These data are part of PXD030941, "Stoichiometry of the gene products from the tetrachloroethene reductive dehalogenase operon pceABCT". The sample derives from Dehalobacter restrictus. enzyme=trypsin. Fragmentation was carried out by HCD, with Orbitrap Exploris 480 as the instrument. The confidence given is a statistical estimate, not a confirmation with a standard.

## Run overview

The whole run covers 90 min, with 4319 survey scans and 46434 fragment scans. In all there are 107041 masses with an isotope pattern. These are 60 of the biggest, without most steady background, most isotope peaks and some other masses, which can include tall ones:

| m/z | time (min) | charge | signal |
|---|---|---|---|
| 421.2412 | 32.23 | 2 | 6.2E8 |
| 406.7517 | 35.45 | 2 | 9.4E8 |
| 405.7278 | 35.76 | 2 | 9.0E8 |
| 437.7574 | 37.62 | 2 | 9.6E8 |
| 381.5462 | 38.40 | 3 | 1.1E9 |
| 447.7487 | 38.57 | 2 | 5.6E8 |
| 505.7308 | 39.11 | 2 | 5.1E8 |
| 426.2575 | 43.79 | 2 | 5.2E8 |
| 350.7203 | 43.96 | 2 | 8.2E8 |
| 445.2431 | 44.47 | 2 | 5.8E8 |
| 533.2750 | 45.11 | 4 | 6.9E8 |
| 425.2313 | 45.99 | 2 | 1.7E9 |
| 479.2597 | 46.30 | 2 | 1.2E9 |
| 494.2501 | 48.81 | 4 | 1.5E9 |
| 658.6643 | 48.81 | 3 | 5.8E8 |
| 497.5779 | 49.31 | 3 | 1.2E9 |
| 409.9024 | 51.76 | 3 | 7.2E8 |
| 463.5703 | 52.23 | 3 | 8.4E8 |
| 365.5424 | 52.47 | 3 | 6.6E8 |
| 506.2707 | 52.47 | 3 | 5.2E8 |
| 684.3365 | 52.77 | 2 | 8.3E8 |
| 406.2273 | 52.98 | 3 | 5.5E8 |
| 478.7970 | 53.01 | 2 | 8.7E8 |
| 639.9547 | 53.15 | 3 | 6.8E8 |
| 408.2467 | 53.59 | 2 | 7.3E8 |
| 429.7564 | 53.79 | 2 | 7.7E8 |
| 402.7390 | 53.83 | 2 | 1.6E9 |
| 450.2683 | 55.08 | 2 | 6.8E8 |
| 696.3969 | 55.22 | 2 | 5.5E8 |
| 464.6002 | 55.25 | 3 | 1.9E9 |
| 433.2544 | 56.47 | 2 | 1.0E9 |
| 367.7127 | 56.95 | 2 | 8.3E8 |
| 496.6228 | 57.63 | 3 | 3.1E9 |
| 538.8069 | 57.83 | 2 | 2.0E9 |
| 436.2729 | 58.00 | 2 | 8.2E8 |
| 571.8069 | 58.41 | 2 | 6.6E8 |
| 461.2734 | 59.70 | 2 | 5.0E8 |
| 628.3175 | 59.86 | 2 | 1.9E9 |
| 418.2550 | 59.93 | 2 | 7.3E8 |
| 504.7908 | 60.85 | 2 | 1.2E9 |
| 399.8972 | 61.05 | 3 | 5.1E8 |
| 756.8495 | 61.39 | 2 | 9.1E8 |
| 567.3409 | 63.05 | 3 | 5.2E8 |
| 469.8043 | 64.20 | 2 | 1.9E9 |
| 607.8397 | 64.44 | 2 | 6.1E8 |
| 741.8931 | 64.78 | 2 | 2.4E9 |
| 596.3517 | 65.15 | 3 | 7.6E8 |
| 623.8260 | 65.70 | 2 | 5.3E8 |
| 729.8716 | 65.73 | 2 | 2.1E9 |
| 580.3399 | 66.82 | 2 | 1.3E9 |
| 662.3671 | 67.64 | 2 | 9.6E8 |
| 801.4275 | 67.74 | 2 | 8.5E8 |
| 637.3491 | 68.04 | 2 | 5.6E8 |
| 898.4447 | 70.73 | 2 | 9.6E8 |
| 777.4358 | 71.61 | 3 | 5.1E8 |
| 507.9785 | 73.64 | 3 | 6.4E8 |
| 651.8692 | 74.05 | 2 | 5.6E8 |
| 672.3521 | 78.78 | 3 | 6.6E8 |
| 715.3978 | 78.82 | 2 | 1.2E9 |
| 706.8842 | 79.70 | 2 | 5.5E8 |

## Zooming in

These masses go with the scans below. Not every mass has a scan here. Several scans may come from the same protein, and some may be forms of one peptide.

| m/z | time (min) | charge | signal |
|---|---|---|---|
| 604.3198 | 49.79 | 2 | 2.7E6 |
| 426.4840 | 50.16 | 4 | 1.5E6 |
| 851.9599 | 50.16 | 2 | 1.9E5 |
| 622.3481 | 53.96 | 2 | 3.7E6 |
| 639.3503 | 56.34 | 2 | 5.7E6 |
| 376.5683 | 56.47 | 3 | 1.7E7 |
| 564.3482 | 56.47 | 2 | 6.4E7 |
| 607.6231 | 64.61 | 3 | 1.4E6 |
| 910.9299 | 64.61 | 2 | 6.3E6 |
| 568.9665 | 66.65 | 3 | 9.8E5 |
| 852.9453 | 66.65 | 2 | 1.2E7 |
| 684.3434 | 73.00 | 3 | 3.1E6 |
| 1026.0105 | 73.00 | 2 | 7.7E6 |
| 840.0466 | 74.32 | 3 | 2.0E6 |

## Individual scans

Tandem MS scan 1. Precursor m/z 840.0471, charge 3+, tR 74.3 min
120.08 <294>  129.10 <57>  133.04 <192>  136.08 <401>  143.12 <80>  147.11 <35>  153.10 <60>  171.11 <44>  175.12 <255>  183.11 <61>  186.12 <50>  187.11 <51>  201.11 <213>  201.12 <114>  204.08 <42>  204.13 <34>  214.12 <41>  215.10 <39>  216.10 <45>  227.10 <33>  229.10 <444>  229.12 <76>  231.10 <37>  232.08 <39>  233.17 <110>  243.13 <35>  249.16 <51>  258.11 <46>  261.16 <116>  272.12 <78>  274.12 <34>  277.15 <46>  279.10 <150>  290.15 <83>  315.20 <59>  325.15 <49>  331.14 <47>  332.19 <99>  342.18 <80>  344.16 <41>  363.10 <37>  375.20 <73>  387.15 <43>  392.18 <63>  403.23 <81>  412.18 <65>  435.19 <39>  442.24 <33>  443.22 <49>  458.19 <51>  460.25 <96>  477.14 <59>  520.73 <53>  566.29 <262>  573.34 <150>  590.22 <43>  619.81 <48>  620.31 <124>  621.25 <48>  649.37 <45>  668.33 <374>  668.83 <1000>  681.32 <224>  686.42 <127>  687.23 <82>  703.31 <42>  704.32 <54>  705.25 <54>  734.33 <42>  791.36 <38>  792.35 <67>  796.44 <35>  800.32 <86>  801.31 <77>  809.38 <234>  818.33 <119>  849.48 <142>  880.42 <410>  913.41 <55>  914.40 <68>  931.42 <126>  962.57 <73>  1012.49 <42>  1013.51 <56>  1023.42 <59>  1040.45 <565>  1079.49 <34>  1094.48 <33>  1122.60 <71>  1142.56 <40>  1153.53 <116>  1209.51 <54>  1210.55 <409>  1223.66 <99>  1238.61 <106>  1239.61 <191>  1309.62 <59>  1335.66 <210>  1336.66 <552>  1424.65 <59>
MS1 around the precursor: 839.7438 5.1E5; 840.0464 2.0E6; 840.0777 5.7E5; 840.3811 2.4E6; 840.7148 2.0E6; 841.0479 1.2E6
Putative peptide: EVNSC(cam)DLLYDVGLC(cam)AQDYLDR (confident, 99%)
Marked peaks: 175.12 y1+, 290.15 y2+, 403.23 y3+, 566.29 y4+, 681.32 y5+, 809.38 y6+, 880.42 y7+, 1040.45 y8+, 520.73 y8++, 1153.53 y9+, 1210.55 y10+, 1309.62 y11+, 1424.65 y12+, 229.12 b2+, 590.22 b5+, 705.25 b6+, 818.33 b7+, 931.42 b8+, 1094.48 b9+, 1209.51 b10+, 791.36 y6-H2O+, 792.35 y6-NH3+, 1023.42 y8-NH3+, 704.32 y12-NH3++, 1079.49 y18-H2O++, 325.15 b3-H2O+, 412.18 b4-H2O+, 687.23 b6-H2O+, 800.32 b7-H2O+, 801.31 b7-NH3+, 913.41 b8-H2O+, 914.40 b8-NH3+, 201.12 a2+, 272.12 internal-DVG, 331.14 internal-GLC(cam), 363.10 internal-SC(cam)D, 392.18 internal-LYD, 435.19 internal-YDVG, 477.14 internal-NSC(cam)D, 133.04 immonium C(cam), 136.08 immonium Y

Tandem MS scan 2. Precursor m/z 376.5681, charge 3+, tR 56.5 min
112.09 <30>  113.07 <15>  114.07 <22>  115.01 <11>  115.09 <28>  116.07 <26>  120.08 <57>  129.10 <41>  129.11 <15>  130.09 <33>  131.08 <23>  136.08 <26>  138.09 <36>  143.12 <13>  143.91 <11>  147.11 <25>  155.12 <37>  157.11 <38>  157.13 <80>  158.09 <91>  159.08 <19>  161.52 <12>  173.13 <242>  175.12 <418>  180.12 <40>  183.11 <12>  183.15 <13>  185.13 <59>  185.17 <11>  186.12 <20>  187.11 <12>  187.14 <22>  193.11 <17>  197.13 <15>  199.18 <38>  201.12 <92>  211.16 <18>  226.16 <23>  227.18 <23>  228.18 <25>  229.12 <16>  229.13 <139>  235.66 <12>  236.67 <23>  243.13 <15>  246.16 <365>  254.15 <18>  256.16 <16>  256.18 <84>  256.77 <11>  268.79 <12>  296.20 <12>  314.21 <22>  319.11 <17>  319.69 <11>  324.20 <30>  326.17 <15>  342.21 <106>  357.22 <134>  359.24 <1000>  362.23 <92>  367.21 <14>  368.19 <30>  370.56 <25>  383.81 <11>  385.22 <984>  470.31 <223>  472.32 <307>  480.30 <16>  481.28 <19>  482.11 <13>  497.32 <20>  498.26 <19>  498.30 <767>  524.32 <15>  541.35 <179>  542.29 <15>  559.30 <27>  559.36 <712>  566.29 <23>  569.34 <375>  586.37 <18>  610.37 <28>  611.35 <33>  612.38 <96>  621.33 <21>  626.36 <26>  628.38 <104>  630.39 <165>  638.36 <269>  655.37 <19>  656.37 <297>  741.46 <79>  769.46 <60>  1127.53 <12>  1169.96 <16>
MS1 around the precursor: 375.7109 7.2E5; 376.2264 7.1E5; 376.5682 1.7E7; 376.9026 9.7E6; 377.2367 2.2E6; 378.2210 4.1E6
Putative peptide: RVEIASILAR (confident, 99%)
Marked peaks: 175.12 y1+, 246.16 y2+, 359.24 y3+, 180.12 y3++, 472.32 y4+, 236.67 y4++, 559.36 y5+, 630.39 y6+, 256.18 b2+, 385.22 b3+, 193.11 b3++, 498.30 b4+, 569.34 b5+, 656.37 b6+, 769.46 b7+, 157.11 y1-H2O+, 158.09 y1-NH3+, 229.13 y2-NH3+, 342.21 y3-NH3+, 541.35 y5-H2O+, 612.38 y6-H2O+, 120.08 b2-NH3++, 367.21 b3-H2O+, 368.19 b3-NH3+, 480.30 b4-H2O+, 481.28 b4-NH3+, 638.36 b6-H2O+, 319.69 b6-H2O++, 129.11 a1+, 228.18 a2+, 357.22 a3+, 470.31 a4+, 628.38 a6+, 741.46 a7+, 370.56 precursor-H2O+++, 131.08 internal-AS-CO, 157.13 internal-IA-CO, 159.08 internal-AS, 173.13 internal-SI-CO, 183.11 internal-SI-H2O, 185.13 internal-IA, 199.18 internal-IL-CO, 201.12 internal-SI, 227.18 internal-IL, 229.12 internal-VE, 243.13 internal-EI, 296.20 internal-SIL-H2O, 314.21 internal-SIL, 112.09 immonium R-NH3

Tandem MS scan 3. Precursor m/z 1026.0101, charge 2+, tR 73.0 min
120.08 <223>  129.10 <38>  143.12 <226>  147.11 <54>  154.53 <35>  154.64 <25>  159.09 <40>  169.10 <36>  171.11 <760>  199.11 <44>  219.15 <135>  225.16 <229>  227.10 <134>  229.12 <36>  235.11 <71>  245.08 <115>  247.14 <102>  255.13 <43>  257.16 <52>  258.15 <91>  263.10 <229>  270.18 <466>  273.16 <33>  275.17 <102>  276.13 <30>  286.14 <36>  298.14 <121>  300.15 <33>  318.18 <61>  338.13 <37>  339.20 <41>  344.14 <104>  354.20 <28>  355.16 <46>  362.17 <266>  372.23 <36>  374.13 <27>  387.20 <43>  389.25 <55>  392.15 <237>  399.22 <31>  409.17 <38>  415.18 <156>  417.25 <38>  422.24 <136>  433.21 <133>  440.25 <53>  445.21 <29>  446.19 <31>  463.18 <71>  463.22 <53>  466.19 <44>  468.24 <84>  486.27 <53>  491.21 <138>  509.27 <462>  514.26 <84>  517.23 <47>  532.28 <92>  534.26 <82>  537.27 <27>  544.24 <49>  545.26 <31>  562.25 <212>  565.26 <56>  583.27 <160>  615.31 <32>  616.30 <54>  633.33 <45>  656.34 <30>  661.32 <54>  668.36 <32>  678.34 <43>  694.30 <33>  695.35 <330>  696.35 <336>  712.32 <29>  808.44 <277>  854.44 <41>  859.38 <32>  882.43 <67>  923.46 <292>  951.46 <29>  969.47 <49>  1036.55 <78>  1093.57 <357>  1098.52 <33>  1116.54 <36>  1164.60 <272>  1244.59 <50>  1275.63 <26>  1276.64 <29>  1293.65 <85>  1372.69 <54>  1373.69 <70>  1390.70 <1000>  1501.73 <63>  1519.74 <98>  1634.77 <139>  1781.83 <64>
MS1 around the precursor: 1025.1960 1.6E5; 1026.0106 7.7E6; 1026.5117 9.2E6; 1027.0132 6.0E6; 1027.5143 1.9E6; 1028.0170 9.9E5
Putative peptide: VAVFDEPEAGIDLWSFQK (confident, 99%)
Marked peaks: 147.11 y1+, 275.17 y2+, 422.24 y3+, 509.27 y4+, 695.35 y5+, 808.44 y6+, 923.46 y7+, 1036.55 y8+, 1093.57 y9+, 1164.60 y10+, 1293.65 y11+, 1390.70 y12+, 1519.74 y13+, 1634.77 y14+, 1781.83 y15+, 171.11 b2+, 270.18 b3+, 417.25 b4+, 532.28 b5+, 661.32 b6+, 129.10 y1-H2O+, 257.16 y2-H2O+, 258.15 y2-NH3+, 1275.63 y11-H2O+, 1372.69 y12-H2O+, 1373.69 y12-NH3+, 1501.73 y13-H2O+, 143.12 a2+, 389.25 a4+, 633.33 a6+, 199.11 internal-EP-CO, 219.15 internal-VF-CO, 227.10 internal-EP, 229.12 internal-ID, 235.11 internal-SF, 245.08 internal-DE, 247.14 internal-VF, 263.10 internal-FD, 276.13 internal-FQ, 286.14 internal-GID, 298.14 internal-PEA, 318.18 internal-AVF, 355.16 internal-PEAG, 362.17 internal-VFD, 374.13 internal-FDE-H2O, 387.20 internal-LWS, 392.15 internal-FDE, 399.22 internal-GIDL, 433.21 internal-AVFD, 468.24 internal-PEAGI, 491.21 internal-VFDE, 583.27 internal-PEAGID, 120.08 immonium F, 159.09 immonium W, 1276.64 y11-H2O+ isotope

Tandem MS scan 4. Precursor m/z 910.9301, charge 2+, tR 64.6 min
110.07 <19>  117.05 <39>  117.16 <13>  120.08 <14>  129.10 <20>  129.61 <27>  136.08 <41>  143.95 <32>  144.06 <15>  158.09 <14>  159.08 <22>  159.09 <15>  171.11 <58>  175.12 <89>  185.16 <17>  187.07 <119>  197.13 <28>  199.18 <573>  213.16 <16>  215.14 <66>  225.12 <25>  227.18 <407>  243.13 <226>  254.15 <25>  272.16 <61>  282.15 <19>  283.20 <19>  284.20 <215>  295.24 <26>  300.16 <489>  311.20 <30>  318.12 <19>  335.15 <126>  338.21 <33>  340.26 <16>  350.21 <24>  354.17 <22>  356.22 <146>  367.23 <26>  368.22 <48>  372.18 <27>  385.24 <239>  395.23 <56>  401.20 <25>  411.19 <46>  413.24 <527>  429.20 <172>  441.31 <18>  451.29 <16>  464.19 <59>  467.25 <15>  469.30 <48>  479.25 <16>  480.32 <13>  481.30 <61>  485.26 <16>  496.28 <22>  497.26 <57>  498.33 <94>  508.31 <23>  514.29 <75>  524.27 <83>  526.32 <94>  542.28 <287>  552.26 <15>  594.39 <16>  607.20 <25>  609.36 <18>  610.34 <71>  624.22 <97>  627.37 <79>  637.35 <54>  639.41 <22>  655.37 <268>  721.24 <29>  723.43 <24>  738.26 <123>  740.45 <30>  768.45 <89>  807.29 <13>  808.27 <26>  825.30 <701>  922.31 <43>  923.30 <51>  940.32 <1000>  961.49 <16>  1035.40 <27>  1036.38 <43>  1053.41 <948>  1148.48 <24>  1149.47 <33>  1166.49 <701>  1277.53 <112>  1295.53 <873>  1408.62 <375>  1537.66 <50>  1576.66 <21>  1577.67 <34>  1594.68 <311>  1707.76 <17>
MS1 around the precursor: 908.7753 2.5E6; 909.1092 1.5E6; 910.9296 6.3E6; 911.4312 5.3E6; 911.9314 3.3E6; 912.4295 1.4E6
Putative peptide: ILGEIELLDSNC(cam)EC(cam)R (confident, 99%)
Marked peaks: 175.12 y1+, 335.15 y2+, 464.19 y3+, 624.22 y4+, 738.26 y5+, 825.30 y6+, 940.32 y7+, 1053.41 y8+, 1166.49 y9+, 1295.53 y10+, 1408.62 y11+, 1537.66 y12+, 1594.68 y13+, 1707.76 y14+, 227.18 b2+, 284.20 b3+, 413.24 b4+, 526.32 b5+, 655.37 b6+, 768.45 b7+, 158.09 y1-NH3+, 318.12 y2-NH3+, 607.20 y4-NH3+, 721.24 y5-NH3+, 807.29 y6-H2O+, 808.27 y6-NH3+, 922.31 y7-H2O+, 923.30 y7-NH3+, 1035.40 y8-H2O+, 1036.38 y8-NH3+, 1148.48 y9-H2O+, 1149.47 y9-NH3+, 1277.53 y10-H2O+, 1576.66 y13-H2O+, 1577.67 y13-NH3+, 395.23 b4-H2O+, 508.31 b5-H2O+, 637.35 b6-H2O+, 199.18 a2+, 385.24 a4+, 498.33 a5+, 627.37 a6+, 740.45 a7+, 159.08 internal-GE-CO, 171.11 internal-LG, 187.07 internal-GE, 215.14 internal-EI-CO, 225.12 internal-EI-H2O, 243.13 internal-EI, 282.15 internal-LGE-H2O, 300.16 internal-LGE, 338.21 internal-IEL-H2O, 354.17 internal-EIE-H2O, 356.22 internal-IEL, 372.18 internal-EIE, 429.20 internal-GEIE, 469.30 internal-IELL, 485.26 internal-EIEL

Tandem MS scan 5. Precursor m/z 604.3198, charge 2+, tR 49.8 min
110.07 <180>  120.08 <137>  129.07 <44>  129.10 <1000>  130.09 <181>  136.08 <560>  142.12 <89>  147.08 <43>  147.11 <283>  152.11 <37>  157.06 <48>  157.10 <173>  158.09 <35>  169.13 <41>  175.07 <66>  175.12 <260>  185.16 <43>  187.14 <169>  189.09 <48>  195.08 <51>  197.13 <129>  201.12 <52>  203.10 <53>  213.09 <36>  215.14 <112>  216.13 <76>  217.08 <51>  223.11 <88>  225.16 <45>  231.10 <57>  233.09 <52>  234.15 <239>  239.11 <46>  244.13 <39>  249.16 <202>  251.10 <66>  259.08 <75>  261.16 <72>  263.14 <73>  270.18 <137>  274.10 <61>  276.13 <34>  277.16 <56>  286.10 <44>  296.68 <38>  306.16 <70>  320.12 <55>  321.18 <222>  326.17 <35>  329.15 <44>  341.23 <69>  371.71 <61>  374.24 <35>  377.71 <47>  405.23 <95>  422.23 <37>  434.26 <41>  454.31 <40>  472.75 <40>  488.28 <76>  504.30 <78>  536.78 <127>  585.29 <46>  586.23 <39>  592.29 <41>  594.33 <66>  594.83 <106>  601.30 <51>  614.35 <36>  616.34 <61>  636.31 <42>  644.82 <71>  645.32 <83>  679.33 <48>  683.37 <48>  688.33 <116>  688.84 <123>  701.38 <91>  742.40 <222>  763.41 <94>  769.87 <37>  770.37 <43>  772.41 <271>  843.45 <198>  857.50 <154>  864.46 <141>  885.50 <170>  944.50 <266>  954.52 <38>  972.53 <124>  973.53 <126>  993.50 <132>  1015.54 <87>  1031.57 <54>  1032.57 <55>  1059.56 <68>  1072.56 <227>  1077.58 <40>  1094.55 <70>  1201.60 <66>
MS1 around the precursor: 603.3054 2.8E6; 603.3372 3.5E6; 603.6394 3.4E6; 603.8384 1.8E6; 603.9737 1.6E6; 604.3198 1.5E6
Putative peptide: LTETFQNLNK (confident, 99%)
Marked peaks: 147.11 y1+, 261.16 y2+, 374.24 y3+, 488.28 y4+, 616.34 y5+, 763.41 y6+, 864.46 y7+, 993.50 y8+, 1094.55 y9+, 215.14 b2+, 592.29 b5+, 129.10 y1-H2O+, 130.09 y1-NH3+, 244.13 y2-NH3+, 197.13 b2-H2O+, 326.17 b3-H2O+, 187.14 a2+, 120.08 immonium F
Likely also present: GVIYSSEGATTHTVVMR [z=3] - 157.10 b2+, 175.12 y1+, 270.18 b3+, 306.16 y2+, 405.23 y3+, 504.30 y4+, 742.40 y6+, 843.45 y7+, 944.50 y8+, 1015.54 y9+, 1072.56 y10+, 1201.60 y11+

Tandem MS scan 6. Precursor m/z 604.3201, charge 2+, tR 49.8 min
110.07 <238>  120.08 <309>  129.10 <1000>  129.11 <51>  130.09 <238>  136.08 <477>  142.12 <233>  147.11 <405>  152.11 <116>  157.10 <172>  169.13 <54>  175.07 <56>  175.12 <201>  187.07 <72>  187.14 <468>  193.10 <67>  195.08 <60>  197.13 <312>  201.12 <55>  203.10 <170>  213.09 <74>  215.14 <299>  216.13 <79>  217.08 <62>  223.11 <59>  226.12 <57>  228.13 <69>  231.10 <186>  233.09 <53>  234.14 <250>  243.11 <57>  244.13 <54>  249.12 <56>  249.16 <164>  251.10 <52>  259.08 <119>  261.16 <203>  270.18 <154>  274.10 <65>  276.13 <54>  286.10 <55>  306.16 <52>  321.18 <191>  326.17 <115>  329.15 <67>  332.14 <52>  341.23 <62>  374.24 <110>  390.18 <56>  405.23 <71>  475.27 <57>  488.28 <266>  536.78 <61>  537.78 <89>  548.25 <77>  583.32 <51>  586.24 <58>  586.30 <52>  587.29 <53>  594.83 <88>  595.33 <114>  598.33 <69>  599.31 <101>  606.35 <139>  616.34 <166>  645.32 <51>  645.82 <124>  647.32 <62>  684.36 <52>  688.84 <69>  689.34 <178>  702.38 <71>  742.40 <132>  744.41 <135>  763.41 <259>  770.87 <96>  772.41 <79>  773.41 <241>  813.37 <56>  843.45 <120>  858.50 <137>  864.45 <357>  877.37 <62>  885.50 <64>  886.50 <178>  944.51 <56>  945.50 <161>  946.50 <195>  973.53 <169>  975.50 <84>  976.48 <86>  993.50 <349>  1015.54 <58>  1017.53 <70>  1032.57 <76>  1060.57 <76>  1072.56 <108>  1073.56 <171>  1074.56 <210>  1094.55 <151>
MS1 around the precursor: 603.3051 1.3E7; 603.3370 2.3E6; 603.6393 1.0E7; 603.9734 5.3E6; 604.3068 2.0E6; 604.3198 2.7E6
Same precursor as scan 5 and at about the same time. Recurring here: scan 5's y2+, y3+, y4+, y5+, y6+, y7+, y8+ and y9+.
Putative peptide: LTETFQNLNK (confident, 99%)
Marked peaks: 147.11 y1+, 261.16 y2+, 374.24 y3+, 488.28 y4+, 616.34 y5+, 763.41 y6+, 864.45 y7+, 993.50 y8+, 1094.55 y9+, 215.14 b2+, 129.10 y1-H2O+, 130.09 y1-NH3+, 244.13 y2-NH3+, 599.31 y5-NH3+, 197.13 b2-H2O+, 326.17 b3-H2O+, 187.14 a2+, 332.14 internal-TET, 390.18 internal-FQN, 120.08 immonium F
Likely also present: GVIYSSEGATTHTVVMR [z=3] - 157.10 b2+, 175.12 y1+, 270.18 b3+, 306.16 y2+, 405.23 y3+, 742.40 y6+, 843.45 y7+, 1072.56 y10+

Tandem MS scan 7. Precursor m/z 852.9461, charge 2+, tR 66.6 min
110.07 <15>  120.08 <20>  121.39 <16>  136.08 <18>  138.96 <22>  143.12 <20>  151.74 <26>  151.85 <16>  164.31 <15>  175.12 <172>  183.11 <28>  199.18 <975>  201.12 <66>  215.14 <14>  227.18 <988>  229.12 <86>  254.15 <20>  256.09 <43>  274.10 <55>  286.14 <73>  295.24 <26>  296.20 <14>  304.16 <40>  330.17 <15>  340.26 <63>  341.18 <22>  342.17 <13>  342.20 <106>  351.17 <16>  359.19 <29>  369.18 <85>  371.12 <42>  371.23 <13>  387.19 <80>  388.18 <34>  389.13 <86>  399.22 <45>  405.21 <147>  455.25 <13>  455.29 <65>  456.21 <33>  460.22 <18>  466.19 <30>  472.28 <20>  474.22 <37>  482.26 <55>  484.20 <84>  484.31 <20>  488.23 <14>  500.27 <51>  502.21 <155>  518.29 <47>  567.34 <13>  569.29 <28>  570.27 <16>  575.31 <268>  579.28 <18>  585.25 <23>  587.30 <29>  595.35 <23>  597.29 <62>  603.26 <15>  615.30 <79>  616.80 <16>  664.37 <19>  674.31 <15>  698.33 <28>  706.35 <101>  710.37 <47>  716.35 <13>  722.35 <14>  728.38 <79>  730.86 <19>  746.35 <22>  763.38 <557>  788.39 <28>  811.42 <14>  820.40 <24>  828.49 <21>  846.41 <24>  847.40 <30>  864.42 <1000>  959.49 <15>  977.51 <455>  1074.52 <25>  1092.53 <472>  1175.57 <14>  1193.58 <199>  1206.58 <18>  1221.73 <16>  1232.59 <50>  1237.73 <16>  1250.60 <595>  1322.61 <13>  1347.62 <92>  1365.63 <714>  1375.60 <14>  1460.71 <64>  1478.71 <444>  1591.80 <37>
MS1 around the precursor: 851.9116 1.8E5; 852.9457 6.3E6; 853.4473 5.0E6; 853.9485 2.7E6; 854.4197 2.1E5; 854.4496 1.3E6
Putative peptide: ILLDGTDITGMGITER (confident, 99%)
Marked peaks: 175.12 y1+, 304.16 y2+, 405.21 y3+, 518.29 y4+, 575.31 y5+, 706.35 y6+, 763.38 y7+, 864.42 y8+, 977.51 y9+, 1092.53 y10+, 1193.58 y11+, 1250.60 y12+, 1365.63 y13+, 1478.71 y14+, 1591.80 y15+, 227.18 b2+, 340.26 b3+, 455.29 b4+, 728.38 b7+, 388.18 y3-NH3+, 746.35 y7-NH3+, 846.41 y8-H2O+, 847.40 y8-NH3+, 959.49 y9-H2O+, 1074.52 y10-H2O+, 1175.57 y11-H2O+, 1232.59 y12-H2O+, 616.80 y12-H2O++, 1347.62 y13-H2O+, 674.31 y13-H2O++, 1460.71 y14-H2O+, 730.86 y14-H2O++, 595.35 b6-H2O+, 710.37 b7-H2O+, 199.18 a2+, 201.12 internal-LD-CO, 215.14 internal-IT, 229.12 internal-LD, 256.09 internal-DGT-H2O, 274.10 internal-DGT, 286.14 internal-LDG, 330.17 internal-TDI, 342.20 internal-LLD, 387.19 internal-LDGT, 389.13 internal-DGTD, 399.22 internal-LLDG

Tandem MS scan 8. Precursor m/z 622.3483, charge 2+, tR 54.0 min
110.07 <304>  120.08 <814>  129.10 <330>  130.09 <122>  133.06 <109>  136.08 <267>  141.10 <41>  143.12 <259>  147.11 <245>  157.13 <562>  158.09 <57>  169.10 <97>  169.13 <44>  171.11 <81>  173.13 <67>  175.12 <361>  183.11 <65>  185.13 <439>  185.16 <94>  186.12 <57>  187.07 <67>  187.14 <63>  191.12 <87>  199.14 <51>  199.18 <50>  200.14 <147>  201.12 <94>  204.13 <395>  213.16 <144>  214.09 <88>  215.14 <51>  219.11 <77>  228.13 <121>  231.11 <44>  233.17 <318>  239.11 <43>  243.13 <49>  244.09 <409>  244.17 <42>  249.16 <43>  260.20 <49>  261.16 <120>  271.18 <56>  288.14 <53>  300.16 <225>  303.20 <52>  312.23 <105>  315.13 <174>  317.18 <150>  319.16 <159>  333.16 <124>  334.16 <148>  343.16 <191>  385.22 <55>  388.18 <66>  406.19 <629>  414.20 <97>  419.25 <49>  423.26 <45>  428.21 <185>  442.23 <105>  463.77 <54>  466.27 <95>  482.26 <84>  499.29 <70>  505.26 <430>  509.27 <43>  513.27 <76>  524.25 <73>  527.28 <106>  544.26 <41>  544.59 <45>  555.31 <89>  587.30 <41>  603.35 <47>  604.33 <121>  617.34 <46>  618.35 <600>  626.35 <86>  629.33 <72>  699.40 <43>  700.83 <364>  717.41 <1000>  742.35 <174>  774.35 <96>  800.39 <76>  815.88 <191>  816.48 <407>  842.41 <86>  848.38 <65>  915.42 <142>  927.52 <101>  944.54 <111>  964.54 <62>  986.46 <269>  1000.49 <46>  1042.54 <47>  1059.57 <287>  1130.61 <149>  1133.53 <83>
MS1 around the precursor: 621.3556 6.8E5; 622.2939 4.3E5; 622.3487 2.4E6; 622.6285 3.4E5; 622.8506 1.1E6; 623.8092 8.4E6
Putative peptide: LADQVVLVSDGK (confident, 99%)
Marked peaks: 147.11 y1+, 204.13 y2+, 319.16 y3+, 406.19 y4+, 505.26 y5+, 618.35 y6+, 717.41 y7+, 816.48 y8+, 944.54 y9+, 1059.57 y10+, 1130.61 y11+, 185.13 b2+, 300.16 b3+, 428.21 b4+, 527.28 b5+, 626.35 b6+, 129.10 y1-H2O+, 130.09 y1-NH3+, 186.12 y2-H2O+, 388.18 y4-H2O+, 699.40 y7-H2O+, 927.52 y9-NH3+, 463.77 y9-H2O++, 1042.54 y10-NH3+, 509.27 b5-H2O+, 157.13 a2+, 499.29 a5+, 185.16 internal-VL-CO, 187.07 internal-AD, 199.14 internal-VV, 200.14 internal-QV-CO, 213.16 internal-VL, 228.13 internal-QV, 244.09 internal-DQ, 312.23 internal-VVL, 315.13 internal-ADQ, 343.16 internal-DQV, 414.20 internal-ADQV, 442.23 internal-DQVV

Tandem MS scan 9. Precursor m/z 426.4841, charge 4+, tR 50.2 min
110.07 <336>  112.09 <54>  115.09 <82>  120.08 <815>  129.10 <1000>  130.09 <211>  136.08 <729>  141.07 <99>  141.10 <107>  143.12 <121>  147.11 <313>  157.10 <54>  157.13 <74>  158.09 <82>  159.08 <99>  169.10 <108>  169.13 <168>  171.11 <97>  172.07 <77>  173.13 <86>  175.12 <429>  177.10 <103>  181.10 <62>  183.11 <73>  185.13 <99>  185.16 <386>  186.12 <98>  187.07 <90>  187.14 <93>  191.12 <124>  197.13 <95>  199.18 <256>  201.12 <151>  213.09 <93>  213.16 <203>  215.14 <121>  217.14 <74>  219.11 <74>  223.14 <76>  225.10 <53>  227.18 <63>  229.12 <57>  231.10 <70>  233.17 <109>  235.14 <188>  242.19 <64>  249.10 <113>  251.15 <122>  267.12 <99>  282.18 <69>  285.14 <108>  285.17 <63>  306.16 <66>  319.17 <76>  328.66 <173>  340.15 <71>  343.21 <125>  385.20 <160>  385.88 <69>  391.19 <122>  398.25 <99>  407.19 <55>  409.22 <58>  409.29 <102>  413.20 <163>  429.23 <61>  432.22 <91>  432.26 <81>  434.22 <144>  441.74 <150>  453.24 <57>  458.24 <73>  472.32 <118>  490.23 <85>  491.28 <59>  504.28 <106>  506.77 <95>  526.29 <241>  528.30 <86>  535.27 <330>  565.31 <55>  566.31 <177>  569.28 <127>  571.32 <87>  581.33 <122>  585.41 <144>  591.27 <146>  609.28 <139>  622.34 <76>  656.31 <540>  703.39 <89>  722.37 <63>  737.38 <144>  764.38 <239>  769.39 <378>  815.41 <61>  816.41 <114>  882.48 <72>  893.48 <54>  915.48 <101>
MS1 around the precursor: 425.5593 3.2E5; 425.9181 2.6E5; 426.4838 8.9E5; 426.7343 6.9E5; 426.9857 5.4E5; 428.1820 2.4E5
Putative peptide: KYDTTIVIISHQER (confident, 99%)
Marked peaks: 175.12 y1+, 432.22 y3+, 569.28 y4+, 285.14 y4++, 656.31 y5+, 328.66 y5++, 769.39 y6+, 385.20 y6++, 882.48 y7+, 441.74 y7++, 491.28 y8++, 407.19 b3+, 609.28 b5+, 722.37 b6+, 158.09 y1-NH3+, 490.23 b4-H2O+, 591.27 b5-H2O+, 110.07 immonium H, 112.09 immonium R-NH3, 136.08 immonium Y

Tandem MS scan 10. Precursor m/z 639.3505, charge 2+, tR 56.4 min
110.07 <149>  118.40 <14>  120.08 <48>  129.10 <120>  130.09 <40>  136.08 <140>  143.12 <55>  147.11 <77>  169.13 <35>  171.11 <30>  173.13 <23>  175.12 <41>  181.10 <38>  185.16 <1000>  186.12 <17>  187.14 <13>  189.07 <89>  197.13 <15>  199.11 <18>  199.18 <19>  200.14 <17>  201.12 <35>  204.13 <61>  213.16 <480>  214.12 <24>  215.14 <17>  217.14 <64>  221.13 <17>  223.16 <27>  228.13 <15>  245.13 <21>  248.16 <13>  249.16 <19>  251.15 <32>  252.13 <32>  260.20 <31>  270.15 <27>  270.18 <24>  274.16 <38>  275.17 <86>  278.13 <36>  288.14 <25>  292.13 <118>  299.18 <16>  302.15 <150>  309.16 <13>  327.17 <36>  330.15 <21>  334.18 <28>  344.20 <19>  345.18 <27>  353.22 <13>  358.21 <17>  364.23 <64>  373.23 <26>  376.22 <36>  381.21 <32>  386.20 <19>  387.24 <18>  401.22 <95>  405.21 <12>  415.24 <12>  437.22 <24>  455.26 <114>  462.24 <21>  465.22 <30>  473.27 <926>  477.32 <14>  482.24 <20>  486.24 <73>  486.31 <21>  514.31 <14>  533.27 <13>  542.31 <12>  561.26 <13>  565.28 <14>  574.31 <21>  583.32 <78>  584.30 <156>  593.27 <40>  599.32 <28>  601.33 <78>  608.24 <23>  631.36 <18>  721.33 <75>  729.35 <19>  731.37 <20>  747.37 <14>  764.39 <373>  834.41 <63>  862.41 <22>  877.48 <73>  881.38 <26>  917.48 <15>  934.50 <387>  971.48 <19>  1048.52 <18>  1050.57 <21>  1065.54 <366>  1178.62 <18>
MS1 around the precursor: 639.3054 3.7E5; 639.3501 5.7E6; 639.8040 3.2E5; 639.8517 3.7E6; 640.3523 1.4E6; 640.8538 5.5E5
Putative peptide: VIMGIYQPTAGK (confident, 99%)
Marked peaks: 147.11 y1+, 204.13 y2+, 275.17 y3+, 376.22 y4+, 473.27 y5+, 601.33 y6+, 764.39 y7+, 877.48 y8+, 934.50 y9+, 1065.54 y10+, 533.27 y10++, 1178.62 y11+, 213.16 b2+, 344.20 b3+, 401.22 b4+, 514.31 b5+, 129.10 y1-H2O+, 130.09 y1-NH3+, 186.12 y2-H2O+, 358.21 y4-H2O+, 455.26 y5-H2O+, 583.32 y6-H2O+, 584.30 y6-NH3+, 747.37 y7-NH3+, 917.48 y9-NH3+, 1048.52 y10-NH3+, 185.16 a2+, 373.23 a4+, 486.31 a5+, 143.12 internal-GI-CO, 171.11 internal-GI, 181.10 internal-PT-H2O, 189.07 internal-MG, 199.11 internal-PT, 217.14 internal-IM-CO, 245.13 internal-IM, 252.13 internal-PTA-H2O, 270.15 internal-PTA, 292.13 internal-YQ, 302.15 internal-IMG, 309.16 internal-QPT-H2O, 327.17 internal-QPT, 334.18 internal-GIY, 405.21 internal-IYQ, 415.24 internal-IMGI, 462.24 internal-GIYQ, 465.22 internal-MGIY, 136.08 immonium Y

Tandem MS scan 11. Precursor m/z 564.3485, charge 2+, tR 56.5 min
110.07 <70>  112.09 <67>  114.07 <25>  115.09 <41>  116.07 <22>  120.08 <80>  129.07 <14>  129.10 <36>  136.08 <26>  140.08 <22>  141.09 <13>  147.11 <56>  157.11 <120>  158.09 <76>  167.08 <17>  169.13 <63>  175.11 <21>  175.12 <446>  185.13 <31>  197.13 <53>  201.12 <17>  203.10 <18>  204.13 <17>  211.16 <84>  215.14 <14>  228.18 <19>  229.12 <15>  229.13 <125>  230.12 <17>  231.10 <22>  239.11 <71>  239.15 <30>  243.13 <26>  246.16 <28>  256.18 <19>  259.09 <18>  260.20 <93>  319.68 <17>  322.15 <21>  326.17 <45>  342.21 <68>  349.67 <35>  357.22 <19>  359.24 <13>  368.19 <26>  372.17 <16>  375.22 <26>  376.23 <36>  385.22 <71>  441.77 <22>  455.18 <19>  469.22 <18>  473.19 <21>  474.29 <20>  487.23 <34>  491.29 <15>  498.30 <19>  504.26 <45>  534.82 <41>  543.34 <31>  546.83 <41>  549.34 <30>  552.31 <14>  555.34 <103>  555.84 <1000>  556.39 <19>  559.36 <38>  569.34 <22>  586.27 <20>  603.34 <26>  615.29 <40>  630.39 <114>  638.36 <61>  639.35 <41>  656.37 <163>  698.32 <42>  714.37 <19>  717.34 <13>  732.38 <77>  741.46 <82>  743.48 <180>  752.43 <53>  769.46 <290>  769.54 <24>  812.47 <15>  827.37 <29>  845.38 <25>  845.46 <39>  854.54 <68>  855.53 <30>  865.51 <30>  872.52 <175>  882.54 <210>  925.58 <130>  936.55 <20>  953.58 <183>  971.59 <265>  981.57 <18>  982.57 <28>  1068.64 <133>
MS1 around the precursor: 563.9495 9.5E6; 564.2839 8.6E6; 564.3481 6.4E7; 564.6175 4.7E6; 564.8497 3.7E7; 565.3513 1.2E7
Same neutral mass as scan 2, in a different charge state and at about the same time. The peaks in common include scan 2's b5+, b6+, b7+, y1+, y2+, y3+, y5+ and y6+.
Putative peptide: RVEIASILAR (confident, 99%)
Marked peaks: 175.12 y1+, 246.16 y2+, 359.24 y3+, 559.36 y5+, 630.39 y6+, 743.48 y7+, 872.52 y8+, 971.59 y9+, 256.18 b2+, 385.22 b3+, 498.30 b4+, 569.34 b5+, 656.37 b6+, 769.46 b7+, 882.54 b8+, 441.77 b8++, 953.58 b9+, 157.11 y1-H2O+, 158.09 y1-NH3+, 229.13 y2-NH3+, 342.21 y3-NH3+, 239.15 b2-NH3+, 368.19 b3-NH3+, 552.31 b5-NH3+, 638.36 b6-H2O+, 639.35 b6-NH3+, 319.68 b6-H2O++, 752.43 b7-NH3+, 376.23 b7-H2O++, 865.51 b8-NH3+, 936.55 b9-NH3+, 228.18 a2+, 357.22 a3+, 741.46 a7+, 854.54 a8+, 925.58 a9+, 555.34 precursor-H2O++, 555.84 precursor-NH3++, 185.13 internal-IA, 201.12 internal-SI, 215.14 internal-EI-CO, 229.12 internal-VE, 243.13 internal-EI, 112.09 immonium R-NH3

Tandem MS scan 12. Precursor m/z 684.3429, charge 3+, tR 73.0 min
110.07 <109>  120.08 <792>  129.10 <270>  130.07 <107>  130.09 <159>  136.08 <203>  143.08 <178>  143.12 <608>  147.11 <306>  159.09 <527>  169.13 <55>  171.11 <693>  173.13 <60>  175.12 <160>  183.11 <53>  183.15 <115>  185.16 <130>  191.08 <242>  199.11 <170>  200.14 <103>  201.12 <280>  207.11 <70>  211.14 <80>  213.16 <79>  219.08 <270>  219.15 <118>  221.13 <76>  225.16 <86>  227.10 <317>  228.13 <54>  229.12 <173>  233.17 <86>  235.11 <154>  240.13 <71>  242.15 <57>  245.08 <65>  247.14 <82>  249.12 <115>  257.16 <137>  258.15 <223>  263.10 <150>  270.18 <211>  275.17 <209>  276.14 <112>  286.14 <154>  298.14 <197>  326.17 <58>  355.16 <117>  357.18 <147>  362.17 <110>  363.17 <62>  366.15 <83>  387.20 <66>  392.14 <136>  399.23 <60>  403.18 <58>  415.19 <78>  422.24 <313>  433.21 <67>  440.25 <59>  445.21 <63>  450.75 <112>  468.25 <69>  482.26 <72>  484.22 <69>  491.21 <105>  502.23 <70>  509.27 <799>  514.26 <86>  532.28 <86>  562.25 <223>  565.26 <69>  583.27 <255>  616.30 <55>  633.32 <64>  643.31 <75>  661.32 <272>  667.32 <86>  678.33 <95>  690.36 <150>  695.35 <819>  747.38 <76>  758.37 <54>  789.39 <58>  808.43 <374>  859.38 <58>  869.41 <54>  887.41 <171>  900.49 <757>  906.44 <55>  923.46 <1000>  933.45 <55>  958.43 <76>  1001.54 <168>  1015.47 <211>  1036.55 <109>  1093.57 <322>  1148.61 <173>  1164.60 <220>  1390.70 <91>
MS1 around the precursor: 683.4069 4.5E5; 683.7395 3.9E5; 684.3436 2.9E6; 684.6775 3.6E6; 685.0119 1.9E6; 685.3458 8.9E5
Same neutral mass as scan 3, in a different charge state and at about the same time. The peaks in common include that scan's y4+, y5+, y6+, y7+, y8+, y9+, y10+ and y12+.
Putative peptide: VAVFDEPEAGIDLWSFQK (confident, 99%)
Marked peaks: 147.11 y1+, 275.17 y2+, 422.24 y3+, 509.27 y4+, 695.35 y5+, 808.43 y6+, 923.46 y7+, 1036.55 y8+, 1093.57 y9+, 1164.60 y10+, 1390.70 y12+, 171.11 b2+, 270.18 b3+, 532.28 b5+, 661.32 b6+, 758.37 b7+, 887.41 b8+, 1015.47 b10+, 129.10 y1-H2O+, 130.09 y1-NH3+, 257.16 y2-H2O+, 258.15 y2-NH3+, 906.44 y7-NH3+, 514.26 b5-H2O+, 643.31 b6-H2O+, 869.41 b8-H2O+, 143.12 a2+, 633.32 a6+, 199.11 internal-EP-CO, 201.12 internal-ID-CO, 207.11 internal-SF-CO, 219.15 internal-VF-CO, 227.10 internal-EP, 229.12 internal-ID, 235.11 internal-SF, 242.15 internal-AGI, 245.08 internal-DE, 247.14 internal-VF, 263.10 internal-FD, 276.14 internal-FQ, 286.14 internal-GID, 298.14 internal-PEA, 355.16 internal-PEAG, 357.18 internal-AGID, 362.17 internal-VFD, 363.17 internal-SFQ, 387.20 internal-LWS, 392.14 internal-FDE, 399.23 internal-GIDL, 433.21 internal-AVFD, 468.25 internal-PEAGI, 491.21 internal-VFDE, 502.23 internal-DLWS, 583.27 internal-PEAGID, 120.08 immonium F, 159.09 immonium W

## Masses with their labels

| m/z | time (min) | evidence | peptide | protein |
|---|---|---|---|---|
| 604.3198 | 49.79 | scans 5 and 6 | LTETFQNLNK | ATP-binding cassette domain-containing protein (A0A857DH74) |
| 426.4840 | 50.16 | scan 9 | KYDTTIVIISHQER | ATP-binding cassette domain-containing protein (A0A857DH74) |
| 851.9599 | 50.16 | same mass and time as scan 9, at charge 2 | KYDTTIVIISHQER | ATP-binding cassette domain-containing protein (A0A857DH74) |
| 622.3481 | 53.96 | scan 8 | LADQVVLVSDGK | ATP-binding cassette domain-containing protein (A0A857DH74) |
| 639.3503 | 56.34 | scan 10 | VIMGIYQPTAGK | ATP-binding cassette domain-containing protein (A0A857DH74) |
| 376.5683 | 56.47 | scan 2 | RVEIASILAR | ATP-binding cassette domain-containing protein (A0A857DH74) |
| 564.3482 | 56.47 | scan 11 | RVEIASILAR | ATP-binding cassette domain-containing protein (A0A857DH74) |
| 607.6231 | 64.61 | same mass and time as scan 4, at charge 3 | ILGEIELLDSNC(cam)EC(cam)R | ATP-binding cassette domain-containing protein (A0A857DH74) |
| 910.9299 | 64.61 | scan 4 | ILGEIELLDSNC(cam)EC(cam)R | ATP-binding cassette domain-containing protein (A0A857DH74) |
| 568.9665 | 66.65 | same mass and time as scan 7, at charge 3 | ILLDGTDITGMGITER | ATP-binding cassette domain-containing protein (A0A857DH74) |
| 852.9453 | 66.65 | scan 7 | ILLDGTDITGMGITER | ATP-binding cassette domain-containing protein (A0A857DH74) |
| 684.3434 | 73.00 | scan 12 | VAVFDEPEAGIDLWSFQK | ATP-binding cassette domain-containing protein (A0A857DH74) |
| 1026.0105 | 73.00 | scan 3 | VAVFDEPEAGIDLWSFQK | ATP-binding cassette domain-containing protein (A0A857DH74) |
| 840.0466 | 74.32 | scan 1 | EVNSC(cam)DLLYDVGLC(cam)AQDYLDR | ATP-binding cassette domain-containing protein (A0A857DH74) |

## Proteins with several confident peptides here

- Scans 1, 2, 3, 4, 5, 6, 7, 8, 9, 10, 11 and 12: 9 peptides of ATP-binding cassette domain-containing protein (GQ588_05125, A0A857DH74). These scans cover residues 51-78, 111-131, 144-153, 157-198, 202-213 and 223-237 of its 249 residues.